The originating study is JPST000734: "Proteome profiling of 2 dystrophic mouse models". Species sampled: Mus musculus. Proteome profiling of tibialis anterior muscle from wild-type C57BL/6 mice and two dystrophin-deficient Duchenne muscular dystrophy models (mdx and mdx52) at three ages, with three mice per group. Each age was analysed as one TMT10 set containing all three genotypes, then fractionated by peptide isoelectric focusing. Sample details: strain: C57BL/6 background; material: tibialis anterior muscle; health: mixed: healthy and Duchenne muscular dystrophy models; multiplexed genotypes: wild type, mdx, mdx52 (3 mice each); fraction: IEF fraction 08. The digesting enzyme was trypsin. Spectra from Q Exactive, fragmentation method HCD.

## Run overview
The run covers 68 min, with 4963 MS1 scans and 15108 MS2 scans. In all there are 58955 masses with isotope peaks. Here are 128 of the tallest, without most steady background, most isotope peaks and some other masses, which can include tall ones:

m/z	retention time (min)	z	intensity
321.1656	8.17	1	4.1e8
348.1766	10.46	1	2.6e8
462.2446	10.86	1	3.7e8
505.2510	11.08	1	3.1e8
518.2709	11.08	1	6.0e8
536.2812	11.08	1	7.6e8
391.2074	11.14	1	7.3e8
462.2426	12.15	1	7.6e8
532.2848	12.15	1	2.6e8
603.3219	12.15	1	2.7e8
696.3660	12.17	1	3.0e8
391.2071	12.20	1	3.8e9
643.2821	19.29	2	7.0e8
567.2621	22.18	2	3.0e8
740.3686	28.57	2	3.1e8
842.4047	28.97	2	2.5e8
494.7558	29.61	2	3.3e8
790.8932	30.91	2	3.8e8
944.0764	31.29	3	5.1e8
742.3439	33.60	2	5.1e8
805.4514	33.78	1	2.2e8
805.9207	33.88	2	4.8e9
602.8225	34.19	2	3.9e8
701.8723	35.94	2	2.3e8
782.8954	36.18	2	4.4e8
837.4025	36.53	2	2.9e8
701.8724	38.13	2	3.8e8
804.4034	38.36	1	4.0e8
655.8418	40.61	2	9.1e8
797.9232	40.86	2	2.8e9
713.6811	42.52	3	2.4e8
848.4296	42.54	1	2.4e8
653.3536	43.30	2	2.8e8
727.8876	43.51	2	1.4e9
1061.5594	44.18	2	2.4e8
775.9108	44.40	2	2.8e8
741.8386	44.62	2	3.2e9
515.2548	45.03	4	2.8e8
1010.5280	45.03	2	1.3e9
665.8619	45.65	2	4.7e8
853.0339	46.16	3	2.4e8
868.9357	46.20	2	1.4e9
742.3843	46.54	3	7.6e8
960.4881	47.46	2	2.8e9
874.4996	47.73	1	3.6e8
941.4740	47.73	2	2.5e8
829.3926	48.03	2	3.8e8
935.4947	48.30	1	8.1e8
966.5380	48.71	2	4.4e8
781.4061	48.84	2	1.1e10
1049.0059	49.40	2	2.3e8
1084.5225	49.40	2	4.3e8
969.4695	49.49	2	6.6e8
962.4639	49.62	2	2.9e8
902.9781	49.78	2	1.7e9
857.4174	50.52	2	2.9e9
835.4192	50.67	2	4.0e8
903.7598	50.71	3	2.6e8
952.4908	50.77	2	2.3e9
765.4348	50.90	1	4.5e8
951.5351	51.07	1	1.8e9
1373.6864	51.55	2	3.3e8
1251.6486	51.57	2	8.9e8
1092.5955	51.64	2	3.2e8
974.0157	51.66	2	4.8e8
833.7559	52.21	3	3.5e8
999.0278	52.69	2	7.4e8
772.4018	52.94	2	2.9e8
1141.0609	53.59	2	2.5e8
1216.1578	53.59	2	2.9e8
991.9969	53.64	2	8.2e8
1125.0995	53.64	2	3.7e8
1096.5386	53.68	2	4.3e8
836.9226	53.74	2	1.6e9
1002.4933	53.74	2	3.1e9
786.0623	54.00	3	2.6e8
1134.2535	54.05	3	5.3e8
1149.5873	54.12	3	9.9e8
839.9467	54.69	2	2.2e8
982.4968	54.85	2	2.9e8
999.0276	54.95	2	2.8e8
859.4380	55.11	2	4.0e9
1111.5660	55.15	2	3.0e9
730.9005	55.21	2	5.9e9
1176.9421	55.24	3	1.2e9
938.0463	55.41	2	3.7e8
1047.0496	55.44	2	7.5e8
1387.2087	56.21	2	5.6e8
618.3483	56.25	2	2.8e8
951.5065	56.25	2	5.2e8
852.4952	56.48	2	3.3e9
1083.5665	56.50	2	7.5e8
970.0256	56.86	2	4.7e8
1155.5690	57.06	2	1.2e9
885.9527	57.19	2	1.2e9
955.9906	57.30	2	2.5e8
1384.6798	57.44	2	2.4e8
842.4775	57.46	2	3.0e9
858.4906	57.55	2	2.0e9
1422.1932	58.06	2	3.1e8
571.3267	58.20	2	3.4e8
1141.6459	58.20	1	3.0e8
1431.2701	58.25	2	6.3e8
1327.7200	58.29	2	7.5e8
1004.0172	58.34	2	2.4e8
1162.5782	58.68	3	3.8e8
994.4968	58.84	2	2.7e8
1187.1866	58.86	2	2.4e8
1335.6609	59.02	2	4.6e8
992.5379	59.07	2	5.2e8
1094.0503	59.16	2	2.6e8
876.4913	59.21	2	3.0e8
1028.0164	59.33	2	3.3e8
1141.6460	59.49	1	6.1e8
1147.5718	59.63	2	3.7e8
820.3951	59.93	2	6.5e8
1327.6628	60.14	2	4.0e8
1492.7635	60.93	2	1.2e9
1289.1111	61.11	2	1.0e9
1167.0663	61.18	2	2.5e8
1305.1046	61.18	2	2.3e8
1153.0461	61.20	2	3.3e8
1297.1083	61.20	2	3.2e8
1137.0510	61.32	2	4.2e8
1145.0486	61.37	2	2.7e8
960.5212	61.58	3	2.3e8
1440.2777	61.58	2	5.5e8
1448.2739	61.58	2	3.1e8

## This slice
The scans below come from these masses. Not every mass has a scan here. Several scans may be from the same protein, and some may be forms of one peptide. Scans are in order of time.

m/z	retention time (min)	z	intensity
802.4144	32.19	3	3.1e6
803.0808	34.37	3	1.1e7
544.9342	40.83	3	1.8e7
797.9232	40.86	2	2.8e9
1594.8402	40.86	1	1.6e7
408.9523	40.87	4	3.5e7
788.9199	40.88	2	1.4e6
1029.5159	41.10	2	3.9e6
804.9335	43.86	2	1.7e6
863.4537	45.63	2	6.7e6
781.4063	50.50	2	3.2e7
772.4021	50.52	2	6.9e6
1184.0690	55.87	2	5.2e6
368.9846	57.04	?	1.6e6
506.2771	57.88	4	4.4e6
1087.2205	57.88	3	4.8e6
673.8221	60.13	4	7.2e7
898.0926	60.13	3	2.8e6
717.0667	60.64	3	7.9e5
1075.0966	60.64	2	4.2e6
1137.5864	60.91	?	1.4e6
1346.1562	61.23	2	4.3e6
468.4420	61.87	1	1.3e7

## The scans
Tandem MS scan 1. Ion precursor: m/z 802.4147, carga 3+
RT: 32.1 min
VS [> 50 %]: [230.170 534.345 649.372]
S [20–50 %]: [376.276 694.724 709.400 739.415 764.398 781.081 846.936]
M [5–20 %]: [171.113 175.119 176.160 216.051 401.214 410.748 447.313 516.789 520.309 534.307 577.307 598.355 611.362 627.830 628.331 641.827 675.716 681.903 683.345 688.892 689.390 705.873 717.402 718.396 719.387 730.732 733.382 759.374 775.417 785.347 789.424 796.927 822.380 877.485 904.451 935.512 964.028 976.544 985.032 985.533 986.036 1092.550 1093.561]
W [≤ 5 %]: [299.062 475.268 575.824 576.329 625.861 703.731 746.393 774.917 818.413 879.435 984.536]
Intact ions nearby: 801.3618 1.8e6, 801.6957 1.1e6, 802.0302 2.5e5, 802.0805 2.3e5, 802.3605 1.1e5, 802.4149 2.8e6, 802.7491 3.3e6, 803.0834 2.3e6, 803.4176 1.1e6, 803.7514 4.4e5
Annotation:
- y4, 649.372
- y3, 534.345
- cleaved tag, 230.170
- y5, 764.398
- precursor-CH4SO+++, 781.081
- y1, 376.276
- y2, 447.313
- y6, 877.485
- b8++, 641.827
- b7++, 577.307
- y7, 976.544
- y5-H2O, 746.393
Interpretation: (+229.16)-DTPPK(+100.02)REEM(+15.99)VLDDSAK(+229.16)
Match probability: 90%
Other possibilities: none
Protein: Sarcoplasmic/endoplasmic reticulum calcium ATPase 1 (Atp2a1, Q8R429)

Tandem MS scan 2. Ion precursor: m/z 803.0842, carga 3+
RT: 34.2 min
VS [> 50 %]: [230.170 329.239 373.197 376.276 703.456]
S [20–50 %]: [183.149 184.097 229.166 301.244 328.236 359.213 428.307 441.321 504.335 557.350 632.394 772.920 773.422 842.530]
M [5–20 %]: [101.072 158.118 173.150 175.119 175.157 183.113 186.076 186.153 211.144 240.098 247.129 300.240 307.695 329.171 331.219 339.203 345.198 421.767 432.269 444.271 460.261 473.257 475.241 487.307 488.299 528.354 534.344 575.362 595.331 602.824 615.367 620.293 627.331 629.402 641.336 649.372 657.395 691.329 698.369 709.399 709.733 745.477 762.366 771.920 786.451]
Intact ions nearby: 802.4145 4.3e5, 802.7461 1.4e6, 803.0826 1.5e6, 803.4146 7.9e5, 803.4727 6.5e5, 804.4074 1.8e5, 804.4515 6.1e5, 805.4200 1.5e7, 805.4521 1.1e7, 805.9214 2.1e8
Annotation:
- cleaved tag, 230.170
- y1, 376.276
- y5, 842.530
- y2, 504.335
- y3, 632.394
- y3-NH3, 615.367
- y5++, 421.767
- y2-NH3, 487.307
- b5-CH4SO, 698.369
- b4, 691.329
- b4-CH4SO, 627.331
- b5, 762.366
- b3, 620.293
- b1, 345.198
- b2, 473.257
- y4, 745.477
- immonium Q, 101.072
Interpretation: (+229.16)-DQM(+15.99)AATEQDK(+100.02)TPLQQK(+229.16) picked at isotope +1
Match probability: 90%
Other possibilities: none
Protein: Sarcoplasmic/endoplasmic reticulum calcium ATPase 1 (Atp2a1, Q8R429)

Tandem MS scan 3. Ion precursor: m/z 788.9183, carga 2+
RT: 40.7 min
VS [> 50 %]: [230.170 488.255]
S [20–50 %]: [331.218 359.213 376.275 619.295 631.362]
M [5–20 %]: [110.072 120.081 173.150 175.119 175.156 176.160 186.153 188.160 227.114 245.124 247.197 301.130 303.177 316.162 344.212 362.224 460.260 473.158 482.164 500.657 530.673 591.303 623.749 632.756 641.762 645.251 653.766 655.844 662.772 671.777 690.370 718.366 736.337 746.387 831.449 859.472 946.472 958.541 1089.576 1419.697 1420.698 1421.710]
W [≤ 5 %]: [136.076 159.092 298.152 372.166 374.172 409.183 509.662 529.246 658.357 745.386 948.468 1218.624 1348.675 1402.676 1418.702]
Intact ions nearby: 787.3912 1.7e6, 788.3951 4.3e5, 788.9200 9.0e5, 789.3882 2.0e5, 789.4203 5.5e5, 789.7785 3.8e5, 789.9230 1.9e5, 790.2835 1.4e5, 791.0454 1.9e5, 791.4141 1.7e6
Annotation:
- cleaved tag, 230.170
- b2, 488.255
- b3, 619.295
- b1, 359.213
- y4, 631.362
- y1, 376.275
- a1, 331.218
- y6, 859.472
- b4, 718.366
- y5, 746.387
- b6, 946.472
- a2, 460.260
- a3, 591.303
- y7, 958.541
- a4, 690.370
- y8, 1089.576
- b5, 831.449
- y9, 1218.624
Interpretation: (+229.16)-EEMVLDD(-18.01)SAK(+229.16)
Match probability: 65%
Other possibilities: (+229.16)-EEMVLDDS(-18.01)AK(+229.16), probability 25%
Protein: Sarcoplasmic/endoplasmic reticulum calcium ATPase 1 (Atp2a1, Q8R429)

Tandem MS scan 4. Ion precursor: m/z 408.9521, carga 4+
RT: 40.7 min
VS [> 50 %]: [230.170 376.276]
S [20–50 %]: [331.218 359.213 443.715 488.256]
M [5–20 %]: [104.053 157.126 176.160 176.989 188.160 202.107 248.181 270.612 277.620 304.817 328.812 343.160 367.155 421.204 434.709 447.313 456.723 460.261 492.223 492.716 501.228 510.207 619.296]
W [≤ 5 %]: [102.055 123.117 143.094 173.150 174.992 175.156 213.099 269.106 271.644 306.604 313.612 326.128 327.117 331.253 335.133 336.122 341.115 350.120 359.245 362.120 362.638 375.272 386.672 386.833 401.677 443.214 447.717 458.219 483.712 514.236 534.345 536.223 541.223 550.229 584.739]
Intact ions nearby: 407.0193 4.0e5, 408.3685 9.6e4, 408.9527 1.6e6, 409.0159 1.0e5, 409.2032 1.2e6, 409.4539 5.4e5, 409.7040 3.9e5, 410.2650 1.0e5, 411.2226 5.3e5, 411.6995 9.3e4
Compared with scan 1, the neutral mass is about 772.44 Da lighter. The peaks in common include that scan's y1, y2 and y3.
Annotation:
- y1, 376.276
- cleaved tag, 230.170
- b1, 359.213
- b2, 488.256
- a1, 331.218
- y2, 447.313
- a2, 460.261
- immonium M, 104.053
- b3, 619.296
- y1-NH3, 359.245
- y3, 534.345
- y6++, 458.219
- immonium E, 102.055
- y5++, 401.677
Interpretation: (+229.16)-EEMVLDDSAK(+229.16) with a calcium ion in place of two protons (+37.947 Da) (unlocalised)
Match probability: 90%
Other possibilities: none
Protein: Sarcoplasmic/endoplasmic reticulum calcium ATPase 1 (Atp2a1, Q8R429)

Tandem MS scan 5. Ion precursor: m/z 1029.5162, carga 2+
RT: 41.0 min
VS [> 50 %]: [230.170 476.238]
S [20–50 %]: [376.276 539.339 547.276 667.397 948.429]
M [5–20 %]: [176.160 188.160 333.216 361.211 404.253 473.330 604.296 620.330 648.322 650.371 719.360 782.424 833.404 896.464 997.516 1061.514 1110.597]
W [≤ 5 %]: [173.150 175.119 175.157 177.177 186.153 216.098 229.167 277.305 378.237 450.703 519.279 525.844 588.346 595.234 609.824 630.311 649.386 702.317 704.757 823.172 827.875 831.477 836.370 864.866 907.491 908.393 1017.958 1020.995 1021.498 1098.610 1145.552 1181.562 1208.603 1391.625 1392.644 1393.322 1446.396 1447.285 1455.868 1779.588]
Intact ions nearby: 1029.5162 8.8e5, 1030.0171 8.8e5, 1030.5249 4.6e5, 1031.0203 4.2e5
Annotation:
- cleaved tag, 230.170
- b2, 476.238
- y1, 376.276
- y3, 667.397
- b7, 948.429
- b3, 547.276
- y2, 539.339
- b1, 361.211
- a1, 333.216
- y3-NH3, 650.371
- y6, 997.516
- b4, 648.322
- b5, 719.360
- y7, 1110.597
- y5, 896.464
- b6, 833.404
- a4, 620.330
- b8, 1061.514
- y4, 782.424
- precursor-NH3++ isotope, 1021.498
- b4-H2O, 630.311
- y3-H2O, 649.386
- b11, 1391.625
- y8-NH3, 1208.603
- precursor-NH3++, 1020.995
- a3, 519.279
- int(TN), 216.098
Interpretation: (+229.16)-MDATANDITNDQYK(+229.16)
Match probability: 99%
Other possibilities: none
Protein: Protein disulfide-isomerase A4 (Pdia4, P08003)

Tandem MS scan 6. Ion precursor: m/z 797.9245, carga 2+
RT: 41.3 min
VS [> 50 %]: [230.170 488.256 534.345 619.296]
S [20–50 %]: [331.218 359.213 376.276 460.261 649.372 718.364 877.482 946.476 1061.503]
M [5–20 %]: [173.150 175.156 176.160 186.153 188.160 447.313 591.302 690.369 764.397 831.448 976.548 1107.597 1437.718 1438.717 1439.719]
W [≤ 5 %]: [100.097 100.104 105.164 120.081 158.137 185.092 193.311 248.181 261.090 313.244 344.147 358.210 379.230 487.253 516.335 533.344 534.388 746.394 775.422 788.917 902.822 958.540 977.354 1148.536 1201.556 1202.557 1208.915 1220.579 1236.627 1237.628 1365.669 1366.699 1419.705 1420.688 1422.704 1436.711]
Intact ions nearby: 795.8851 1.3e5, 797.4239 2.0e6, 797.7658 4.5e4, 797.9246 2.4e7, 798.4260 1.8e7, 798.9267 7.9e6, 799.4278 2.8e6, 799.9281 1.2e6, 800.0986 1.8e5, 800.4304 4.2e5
Relative to scan 4, the neutral mass is about 37.94 Da lighter. Recurring here: that scan's b1, b2, b3, y1, y2 and y3.
Annotation:
- cleaved tag, 230.170
- y3, 534.345
- b2, 488.256
- b3, 619.296
- b1, 359.213
- b4, 718.364
- y1, 376.276
- y4, 649.372
- b6, 946.476
- a1, 331.218
- b7, 1061.503
- y6, 877.482
- a2, 460.261
- y2, 447.313
- b5, 831.448
- y5, 764.397
- a3, 591.302
- a4, 690.369
- y7, 976.548
- y8, 1107.597
- y9 isotope, 1237.628
- y9, 1236.627
- b8, 1148.536
- precursor-H2O++, 788.917
- int(EM), 261.090
- b9-H2O isotope, 1202.557
- b9-H2O, 1201.556
- int(LDD), 344.147
- y3-H2O, 516.335
- y7-H2O, 958.540
- y5-H2O, 746.394
Interpretation: (+229.16)-EEMVLDDSAK(+229.16)
Match probability: 99%
Other possibilities: none
Protein: Sarcoplasmic/endoplasmic reticulum calcium ATPase 1 (Atp2a1, Q8R429)

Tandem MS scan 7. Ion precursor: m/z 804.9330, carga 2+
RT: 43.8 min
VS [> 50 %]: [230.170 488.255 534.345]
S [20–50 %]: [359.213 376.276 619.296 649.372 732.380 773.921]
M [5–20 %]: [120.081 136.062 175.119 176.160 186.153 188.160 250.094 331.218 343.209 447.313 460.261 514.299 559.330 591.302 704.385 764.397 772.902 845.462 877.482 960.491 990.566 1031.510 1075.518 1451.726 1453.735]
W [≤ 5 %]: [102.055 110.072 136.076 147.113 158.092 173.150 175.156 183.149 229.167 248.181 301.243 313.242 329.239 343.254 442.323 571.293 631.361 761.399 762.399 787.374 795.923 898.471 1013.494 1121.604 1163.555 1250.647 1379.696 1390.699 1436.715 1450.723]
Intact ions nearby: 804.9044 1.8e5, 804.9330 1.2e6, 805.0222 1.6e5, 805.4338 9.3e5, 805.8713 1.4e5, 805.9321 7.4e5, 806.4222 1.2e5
Annotation: no ion series assigned
Interpretation: not identified

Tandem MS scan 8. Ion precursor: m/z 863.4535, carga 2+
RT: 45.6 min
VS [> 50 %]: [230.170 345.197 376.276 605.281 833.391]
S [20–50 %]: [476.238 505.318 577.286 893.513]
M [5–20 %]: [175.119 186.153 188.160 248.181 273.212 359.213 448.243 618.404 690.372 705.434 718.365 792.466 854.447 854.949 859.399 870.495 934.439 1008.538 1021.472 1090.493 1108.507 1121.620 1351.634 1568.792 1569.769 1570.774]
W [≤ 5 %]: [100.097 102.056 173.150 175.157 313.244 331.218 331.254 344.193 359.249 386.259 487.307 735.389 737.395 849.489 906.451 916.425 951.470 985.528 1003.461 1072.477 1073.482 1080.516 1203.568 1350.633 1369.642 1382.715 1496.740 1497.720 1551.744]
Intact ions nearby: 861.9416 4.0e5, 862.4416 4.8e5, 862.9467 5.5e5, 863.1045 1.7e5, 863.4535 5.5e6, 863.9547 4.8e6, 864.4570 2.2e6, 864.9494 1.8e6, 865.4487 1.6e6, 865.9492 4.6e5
Annotation:
- cleaved tag, 230.170
- b1, 345.197
- y1, 376.276
- b5, 833.391
- b3, 605.281
- y6, 893.513
- y2, 505.318
- b2, 476.238
- a3, 577.286
- b4, 718.365
- y4, 705.434
- a2, 448.243
- y7, 1008.538
- precursor-H2O++ isotope, 854.949
- y3, 618.404
- b8-H2O, 1090.493
- y5, 792.466
- b7, 1021.472
- b6, 934.439
- y8, 1121.620
- b8, 1108.507
- precursor-H2O++, 854.447
- a4, 690.372
- b7-H2O, 1003.461
- b10, 1350.633
- b9-H2O, 1203.568
- b6-H2O, 916.425
- immonium E, 102.056
- y2-H2O, 487.307
- y1-NH3, 359.249
Interpretation: (+229.16)-DMELDTSSIEK(+229.16)
Match probability: 99%
Other possibilities: none
Protein: Ryanodine receptor 1 (Ryr1, E9PZQ0)

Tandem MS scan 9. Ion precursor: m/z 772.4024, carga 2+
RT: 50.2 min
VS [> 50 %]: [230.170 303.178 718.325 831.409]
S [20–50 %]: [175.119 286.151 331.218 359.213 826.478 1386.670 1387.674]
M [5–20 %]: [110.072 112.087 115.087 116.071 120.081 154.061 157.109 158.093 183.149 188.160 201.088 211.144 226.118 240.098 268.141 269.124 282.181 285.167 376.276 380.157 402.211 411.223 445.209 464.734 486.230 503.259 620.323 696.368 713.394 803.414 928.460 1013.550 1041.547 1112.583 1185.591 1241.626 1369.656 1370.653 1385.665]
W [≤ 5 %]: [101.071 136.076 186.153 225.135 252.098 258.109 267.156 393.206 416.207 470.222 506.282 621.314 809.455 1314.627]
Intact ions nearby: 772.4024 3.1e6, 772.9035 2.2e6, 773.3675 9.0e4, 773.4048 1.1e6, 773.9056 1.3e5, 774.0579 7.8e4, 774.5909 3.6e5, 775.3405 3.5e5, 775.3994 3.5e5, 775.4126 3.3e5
Annotation:
- b4, 718.325
- y2, 303.178
- cleaved tag, 230.170
- b5, 831.409
- y1, 175.119
- y7, 826.478
- b1, 359.213
- y2-NH3, 286.151
- a1, 331.218
- b7, 1041.547
- y1-NH3, 158.093
- y6, 713.394
- int(LP), 211.144
- y10, 1185.591
- int(PLA), 282.181
- b8, 1112.583
- int(LP-CO), 183.149
- a5, 803.414
- immonium F, 120.081
- b6, 928.460
- immonium R-NH3, 112.087
- a7, 1013.550
- int(PLAE), 411.223
- b9, 1241.626
- y2-H2O, 285.167
- int(EQ-H2O), 240.098
- int(AE), 201.088
- y1-H2O, 157.109
- y4-NH3, 486.230
- y4, 503.259
- y6-NH3, 696.368
- b2, 506.282
- immonium Q, 101.071
- b3, 621.314
- y7-NH3, 809.455
- int(EQ), 258.109
Interpretation: (+229.16)-EFDD(-18.01)LPLAEQR
Match probability: 70%
Other possibilities: (+229.16)-EFD(-18.01)DLPLAEQR, probability 15%
Protein: Sarcoplasmic/endoplasmic reticulum calcium ATPase 1 (Atp2a1, Q8R429)

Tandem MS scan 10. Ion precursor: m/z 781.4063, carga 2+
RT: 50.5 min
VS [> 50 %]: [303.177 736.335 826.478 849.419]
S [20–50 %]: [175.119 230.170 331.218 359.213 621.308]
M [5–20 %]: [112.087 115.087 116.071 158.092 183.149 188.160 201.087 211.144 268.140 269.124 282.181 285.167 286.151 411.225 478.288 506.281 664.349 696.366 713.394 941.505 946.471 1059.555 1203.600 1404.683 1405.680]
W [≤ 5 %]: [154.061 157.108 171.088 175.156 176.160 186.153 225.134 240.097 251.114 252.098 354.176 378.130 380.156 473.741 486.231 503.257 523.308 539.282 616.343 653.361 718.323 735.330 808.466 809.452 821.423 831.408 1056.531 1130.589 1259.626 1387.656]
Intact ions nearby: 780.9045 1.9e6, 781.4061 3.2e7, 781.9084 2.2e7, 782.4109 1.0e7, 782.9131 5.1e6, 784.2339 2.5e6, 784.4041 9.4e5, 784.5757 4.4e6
Annotation:
- b4, 736.335
- y7, 826.478
- y2, 303.177
- b5, 849.419
- cleaved tag, 230.170
- b3, 621.308
- b1, 359.213
- y1, 175.119
- a1, 331.218
- y2-NH3, 286.151
- y8, 941.505
- y6, 713.394
- int(LP-CO), 183.149
- y1-NH3, 158.092
- int(LP), 211.144
- b2, 506.281
- int(PLA), 282.181
- y6-NH3, 696.366
- y10, 1203.600
- b7, 1059.555
- int(PLAE), 411.225
- immonium R-NH3, 112.087
- b6, 946.471
- y2-H2O, 285.167
- int(AE), 201.087
- a2, 478.288
- y4, 503.257
- y7-H2O, 808.466
- y7-NH3, 809.452
- a5, 821.423
- y5, 616.343
- int(FDD), 378.130
- int(PLAEQ), 539.282
- b8, 1130.589
- y1-H2O, 157.108
- y4-NH3, 486.231
- b4-H2O, 718.323
- b9, 1259.626
- y9, 1056.531
- b5-H2O, 831.408
Interpretation: (+229.16)-EFDDLPLAEQR
Match probability: 99%
Other possibilities: none
Protein: Sarcoplasmic/endoplasmic reticulum calcium ATPase 1 (Atp2a1, Q8R429)

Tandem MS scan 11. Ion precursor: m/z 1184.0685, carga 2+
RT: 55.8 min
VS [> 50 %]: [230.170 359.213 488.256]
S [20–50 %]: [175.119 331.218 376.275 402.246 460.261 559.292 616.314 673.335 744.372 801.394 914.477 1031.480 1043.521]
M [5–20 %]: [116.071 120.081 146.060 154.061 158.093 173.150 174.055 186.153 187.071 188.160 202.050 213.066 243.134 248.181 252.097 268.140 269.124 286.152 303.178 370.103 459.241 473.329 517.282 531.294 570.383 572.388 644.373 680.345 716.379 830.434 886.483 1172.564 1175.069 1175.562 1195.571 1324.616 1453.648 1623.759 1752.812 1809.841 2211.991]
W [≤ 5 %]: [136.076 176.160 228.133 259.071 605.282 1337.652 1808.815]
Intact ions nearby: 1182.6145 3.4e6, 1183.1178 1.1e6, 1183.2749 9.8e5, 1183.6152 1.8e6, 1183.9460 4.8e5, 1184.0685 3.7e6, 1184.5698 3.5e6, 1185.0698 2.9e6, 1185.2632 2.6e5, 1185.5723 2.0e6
Annotation:
- cleaved tag, 230.170
- b2, 488.256
- b1, 359.213
- a1, 331.218
- y1, 175.119
- b5, 673.335
- y8-NH3, 1031.480
- a2, 460.261
- y3, 402.246
- b7, 801.394
- b3, 559.292
- b6, 744.372
- b4, 616.314
- b8, 914.477
- b9, 1043.521
- y4, 531.294
- y5, 644.373
- a6, 716.379
- immonium F, 120.081
- b10, 1172.564
- a8, 886.483
- y10, 1324.616
- y2-NH3, 286.152
- precursor-NH3++, 1175.562
- y9, 1195.571
- y2, 303.178
- int(LE), 243.134
- y13, 1623.759
- y1-NH3, 158.093
- y7, 830.434
- y11, 1453.648
- precursor-H2O++, 1175.069
- int(GE), 187.071
- int(VQ), 228.133
Interpretation: (+229.16)-EEAGGAGLEEFW(+31.99)GELEVQR
Match probability: 90%
Other possibilities: none
Protein: Ryanodine receptor 1 (Ryr1, E9PZQ0)

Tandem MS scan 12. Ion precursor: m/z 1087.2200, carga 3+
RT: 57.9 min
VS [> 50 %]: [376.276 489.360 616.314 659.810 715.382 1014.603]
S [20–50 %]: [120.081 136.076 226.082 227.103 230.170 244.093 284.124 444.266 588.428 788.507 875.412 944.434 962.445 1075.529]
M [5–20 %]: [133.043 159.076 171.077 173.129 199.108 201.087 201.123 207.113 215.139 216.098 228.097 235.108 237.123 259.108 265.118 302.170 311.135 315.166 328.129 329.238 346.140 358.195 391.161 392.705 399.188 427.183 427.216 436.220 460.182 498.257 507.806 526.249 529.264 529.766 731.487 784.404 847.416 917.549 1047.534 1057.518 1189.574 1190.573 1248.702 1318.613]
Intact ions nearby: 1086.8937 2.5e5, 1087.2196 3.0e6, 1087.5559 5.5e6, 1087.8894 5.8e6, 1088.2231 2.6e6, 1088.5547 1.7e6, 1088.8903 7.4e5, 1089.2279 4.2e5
Annotation:
- y1, 376.276
- y2, 489.360
- b4, 616.314
- y7, 1014.603
- b5, 715.382
- cleaved tag, 230.170
- y3, 588.428
- int(NE), 244.093
- y5, 788.507
- immonium F, 120.081
- b6, 875.412
- int(PE), 227.103
- b7-H2O, 944.434
- int(PEG), 284.124
- b8, 1075.529
- b7, 962.445
- immonium Y, 136.076
- b2, 444.266
- int(NE-H2O), 226.082
- int(PE-CO), 199.108
- y7++, 507.806
- int(PEGE(+14.02)), 427.183
- int(SL-CO), 173.129
- int(TG), 159.076
- b8-H2O, 1057.518
- int(SL), 201.123
- b9 isotope, 1190.573
- b1, 329.238
- int(FS), 235.108
- int(TY-CO), 237.123
- int(NEF), 391.161
- b9, 1189.574
- int(NE-CO), 216.098
- y6, 917.549
- int(IT), 215.139
- b10, 1318.613
- y4, 731.487
- a6, 847.416
- immonium C(cam), 133.043
- y9, 1248.702
- int(TY), 265.118
- int(SLN), 315.166
- int(GE(+14.02)), 201.087
- int(PEGE(+14.02)V), 526.249
- int(FS-CO), 207.113
- a8, 1047.534
- int(SIT), 302.170
Interpretation: (+229.16)-VDGDVC(+57.02)SLNEFSITGSTYAPEGE(+14.02)VLK(+229.16)
Match probability: 90%
Other possibilities: none
Protein: Sarcoplasmic/endoplasmic reticulum calcium ATPase 1 (Atp2a1, Q8R429)

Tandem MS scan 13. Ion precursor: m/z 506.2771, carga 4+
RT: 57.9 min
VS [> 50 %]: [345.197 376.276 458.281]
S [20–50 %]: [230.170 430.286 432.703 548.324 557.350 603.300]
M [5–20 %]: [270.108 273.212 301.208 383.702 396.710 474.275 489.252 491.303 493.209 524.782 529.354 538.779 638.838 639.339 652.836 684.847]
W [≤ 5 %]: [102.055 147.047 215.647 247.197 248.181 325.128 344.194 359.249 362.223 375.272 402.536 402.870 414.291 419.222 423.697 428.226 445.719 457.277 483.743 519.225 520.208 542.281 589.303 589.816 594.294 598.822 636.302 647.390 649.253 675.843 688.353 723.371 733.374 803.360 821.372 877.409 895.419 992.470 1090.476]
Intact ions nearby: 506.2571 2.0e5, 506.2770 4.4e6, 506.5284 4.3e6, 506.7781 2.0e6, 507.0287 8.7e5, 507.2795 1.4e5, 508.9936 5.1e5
Annotation: no ion series assigned
Interpretation: not identified

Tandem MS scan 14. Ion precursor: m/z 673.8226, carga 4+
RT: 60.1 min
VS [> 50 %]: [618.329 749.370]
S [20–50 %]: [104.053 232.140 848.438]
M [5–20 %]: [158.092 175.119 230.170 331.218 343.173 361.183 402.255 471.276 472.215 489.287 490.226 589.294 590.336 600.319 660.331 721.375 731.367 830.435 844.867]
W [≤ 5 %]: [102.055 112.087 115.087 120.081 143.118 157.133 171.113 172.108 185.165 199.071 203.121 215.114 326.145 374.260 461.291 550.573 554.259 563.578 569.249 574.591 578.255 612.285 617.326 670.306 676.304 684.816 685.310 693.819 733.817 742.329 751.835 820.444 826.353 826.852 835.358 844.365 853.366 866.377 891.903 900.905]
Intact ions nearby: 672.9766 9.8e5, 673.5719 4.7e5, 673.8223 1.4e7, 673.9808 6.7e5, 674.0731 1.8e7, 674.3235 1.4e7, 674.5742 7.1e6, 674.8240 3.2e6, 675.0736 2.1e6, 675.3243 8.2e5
Annotation:
- b4, 618.329
- b5, 749.370
- y2, 232.140
- immonium M, 104.053
- b6, 848.438
- y7, 731.367
- y3, 361.183
- y3-H2O, 343.173
- b3, 489.287
- y6, 660.331
- a4, 590.336
- y1, 175.119
- y4, 490.226
- b2, 402.255
- y5, 589.294
- y4-H2O, 472.215
- y8, 830.435
- y1-NH3, 158.092
- b3-H2O, 471.276
- b4-H2O, 600.319
- b1, 331.218
- a5, 721.375
- cleaved tag, 230.170
- int(VA-CO), 143.118
- y2-NH3, 215.114
- immonium F, 120.081
- y16++, 866.377
- int(VA), 171.113
- immonium R-NH3, 112.087
- immonium E, 102.055
- a6, 820.444
- a3, 461.291
- a2, 374.260
Interpretation: (+229.16)-TASEMVLADDNFSTIVAAVEEGR + a calcium ion in place of two protons (+37.947 Da) (site open)
Match probability: 90%
Other possibilities: none
Protein: Sarcoplasmic/endoplasmic reticulum calcium ATPase 1 (Atp2a1, Q8R429) (or a close relative)

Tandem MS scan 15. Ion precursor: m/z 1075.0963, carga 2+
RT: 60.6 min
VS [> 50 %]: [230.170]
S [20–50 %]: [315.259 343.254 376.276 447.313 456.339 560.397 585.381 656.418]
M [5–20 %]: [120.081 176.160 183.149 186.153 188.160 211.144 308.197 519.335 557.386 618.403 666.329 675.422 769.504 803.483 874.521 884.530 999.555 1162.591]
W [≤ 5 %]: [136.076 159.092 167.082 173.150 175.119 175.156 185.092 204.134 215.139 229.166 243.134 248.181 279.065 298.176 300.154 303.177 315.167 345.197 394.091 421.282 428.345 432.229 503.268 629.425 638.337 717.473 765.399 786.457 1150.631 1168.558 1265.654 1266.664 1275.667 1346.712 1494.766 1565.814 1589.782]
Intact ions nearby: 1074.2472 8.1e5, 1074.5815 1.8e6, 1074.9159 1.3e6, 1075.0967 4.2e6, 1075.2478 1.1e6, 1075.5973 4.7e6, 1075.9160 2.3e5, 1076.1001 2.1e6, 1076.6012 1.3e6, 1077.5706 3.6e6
Annotation:
- cleaved tag, 230.170
- b1, 343.254
- y1, 376.276
- b3, 585.381
- y3, 560.397
- y2, 447.313
- b4, 656.418
- a1, 315.259
- b2, 456.339
- b7, 999.555
- b6, 884.530
- y4, 675.422
- a3, 557.386
- b5, 769.504
- b8, 1162.591
- y5, 803.483
- y6, 874.521
- a2, 428.345
- int(DDM(+31.99)), 394.091
- b9, 1275.667
- y8, 1150.631
- int(LE-CO), 215.139
- b12, 1589.782
- y5-NH3, 786.457
- y9 isotope, 1266.664
- y9, 1265.654
- int(LE), 243.134
- int(DM(+31.99)), 279.065
- b10, 1346.712
- int(ALD), 300.154
Interpretation: (+229.16)-LLEALDDM(+31.99)LAQDIAK(+229.16)
Match probability: 90%
Other possibilities: none
Protein: EH domain-containing protein 2 (Ehd2, Q8BH64)

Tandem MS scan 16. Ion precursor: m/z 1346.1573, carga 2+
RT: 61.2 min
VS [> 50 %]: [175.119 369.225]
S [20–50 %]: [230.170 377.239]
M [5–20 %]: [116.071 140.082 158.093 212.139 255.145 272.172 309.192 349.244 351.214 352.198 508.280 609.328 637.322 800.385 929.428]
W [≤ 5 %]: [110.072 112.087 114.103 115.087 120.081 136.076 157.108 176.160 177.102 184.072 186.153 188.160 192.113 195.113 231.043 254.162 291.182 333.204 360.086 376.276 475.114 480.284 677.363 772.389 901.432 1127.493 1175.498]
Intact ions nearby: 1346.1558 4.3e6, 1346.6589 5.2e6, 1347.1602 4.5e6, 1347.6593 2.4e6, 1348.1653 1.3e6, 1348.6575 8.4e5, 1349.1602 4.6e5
Annotation:
- y3, 369.225
- y1, 175.119
- cleaved tag, 230.170
- b1, 377.239
- b3, 637.322
- y3-H2O, 351.214
- b2, 508.280
- y1-NH3, 158.093
- a1, 349.244
- y3-NH3, 352.198
- y2-NH3, 255.145
- b5, 929.428
- y2, 272.172
- a3, 609.328
- b4, 800.385
- immonium F, 120.081
- immonium R-NH3, 112.087
- immonium Y, 136.076
- int(PP), 195.113
- y1-H2O, 157.108
- a4, 772.389
- b7, 1175.498
- a2, 480.284
- a5, 901.432
- y2-H2O, 254.162
Interpretation: (+229.16)-FMEYEMDLTFVGVVGM(+15.99)LDPPR
Match probability: 80%
Other possibilities: (+229.16)-FMEYEM(+15.99)DLTFVGVVGMLDPPR, probability 5%
Protein: Sarcoplasmic/endoplasmic reticulum calcium ATPase 1 (Atp2a1, Q8R429)

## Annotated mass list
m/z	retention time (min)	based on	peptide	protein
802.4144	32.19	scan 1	(+229.16)-DTPPK(+100.02)REEM(+15.99)VLDDSAK(+229.16)	Atp2a1
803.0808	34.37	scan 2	(+229.16)-DQM(+15.99)AATEQDK(+100.02)TPLQQK(+229.16) picked at isotope +1	Atp2a1
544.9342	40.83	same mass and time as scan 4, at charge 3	(+229.16)-EEMVLDDSAK(+229.16) with a calcium ion in place of two protons (+37.947 Da); the site is not settled	Atp2a1
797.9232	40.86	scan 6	(+229.16)-EEMVLDDSAK(+229.16)	Atp2a1
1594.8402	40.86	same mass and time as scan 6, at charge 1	(+229.16)-EEMVLDDSAK(+229.16)	Atp2a1
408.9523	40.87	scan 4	(+229.16)-EEMVLDDSAK(+229.16) with a calcium ion in place of two protons (+37.947 Da) (unlocalised)	Atp2a1
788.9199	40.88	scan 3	(+229.16)-EEMVLDD(-18.01)SAK(+229.16) (site uncertain)	Atp2a1
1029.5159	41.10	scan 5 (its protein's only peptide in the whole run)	(+229.16)-MDATANDITNDQYK(+229.16)	Pdia4 (rests on one peptide)
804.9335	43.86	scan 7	not assigned	-
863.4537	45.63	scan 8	(+229.16)-DMELDTSSIEK(+229.16)	Ryr1
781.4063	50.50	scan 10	(+229.16)-EFDDLPLAEQR	Atp2a1
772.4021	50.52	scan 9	(+229.16)-EFDD(-18.01)LPLAEQR (site uncertain)	Atp2a1
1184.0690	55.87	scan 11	(+229.16)-EEAGGAGLEEFW(+31.99)GELEVQR	Ryr1
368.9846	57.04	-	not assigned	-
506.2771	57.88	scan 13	not assigned	-
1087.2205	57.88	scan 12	(+229.16)-VDGDVC(+57.02)SLNEFSITGSTYAPEGE(+14.02)VLK(+229.16)	Atp2a1
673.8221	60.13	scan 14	(+229.16)-TASEMVLADDNFSTIVAAVEEGR, carrying a calcium ion in place of two protons (+37.947 Da) at an undetermined site	Atp2a1 (or a close relative)
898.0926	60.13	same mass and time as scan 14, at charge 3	(+229.16)-TASEMVLADDNFSTIVAAVEEGR plus a calcium ion in place of two protons (+37.947 Da), site not determined	Atp2a1 (or a close relative)
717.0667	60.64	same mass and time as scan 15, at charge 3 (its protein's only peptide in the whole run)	(+229.16)-LLEALDDM(+31.99)LAQDIAK(+229.16)	Ehd2 (rests on one peptide)
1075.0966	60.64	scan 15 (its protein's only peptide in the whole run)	(+229.16)-LLEALDDM(+31.99)LAQDIAK(+229.16)	Ehd2 (rests on one peptide)
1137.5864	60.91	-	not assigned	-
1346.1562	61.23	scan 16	(+229.16)-FMEYEMDLTFVGVVGM(+15.99)LDPPR (site uncertain)	Atp2a1
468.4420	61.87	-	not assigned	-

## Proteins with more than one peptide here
- Scans 1, 2, 3, 4, 6, 9, 10, 12, 14 and 16: 7 peptides of Sarcoplasmic/endoplasmic reticulum calcium ATPase 1 (Atp2a1, Q8R429). These scans cover residues 237-252, 372-397, 568-604, 657-667 and 729-751 of its 994 residues. 1 of the peptides could also come from a close relative.
- Scans 8 and 11: 2 peptides of Ryanodine receptor 1 (Ryr1, E9PZQ0). These scans cover residues 2944-2954 and 4528-4546 of its 5035 residues.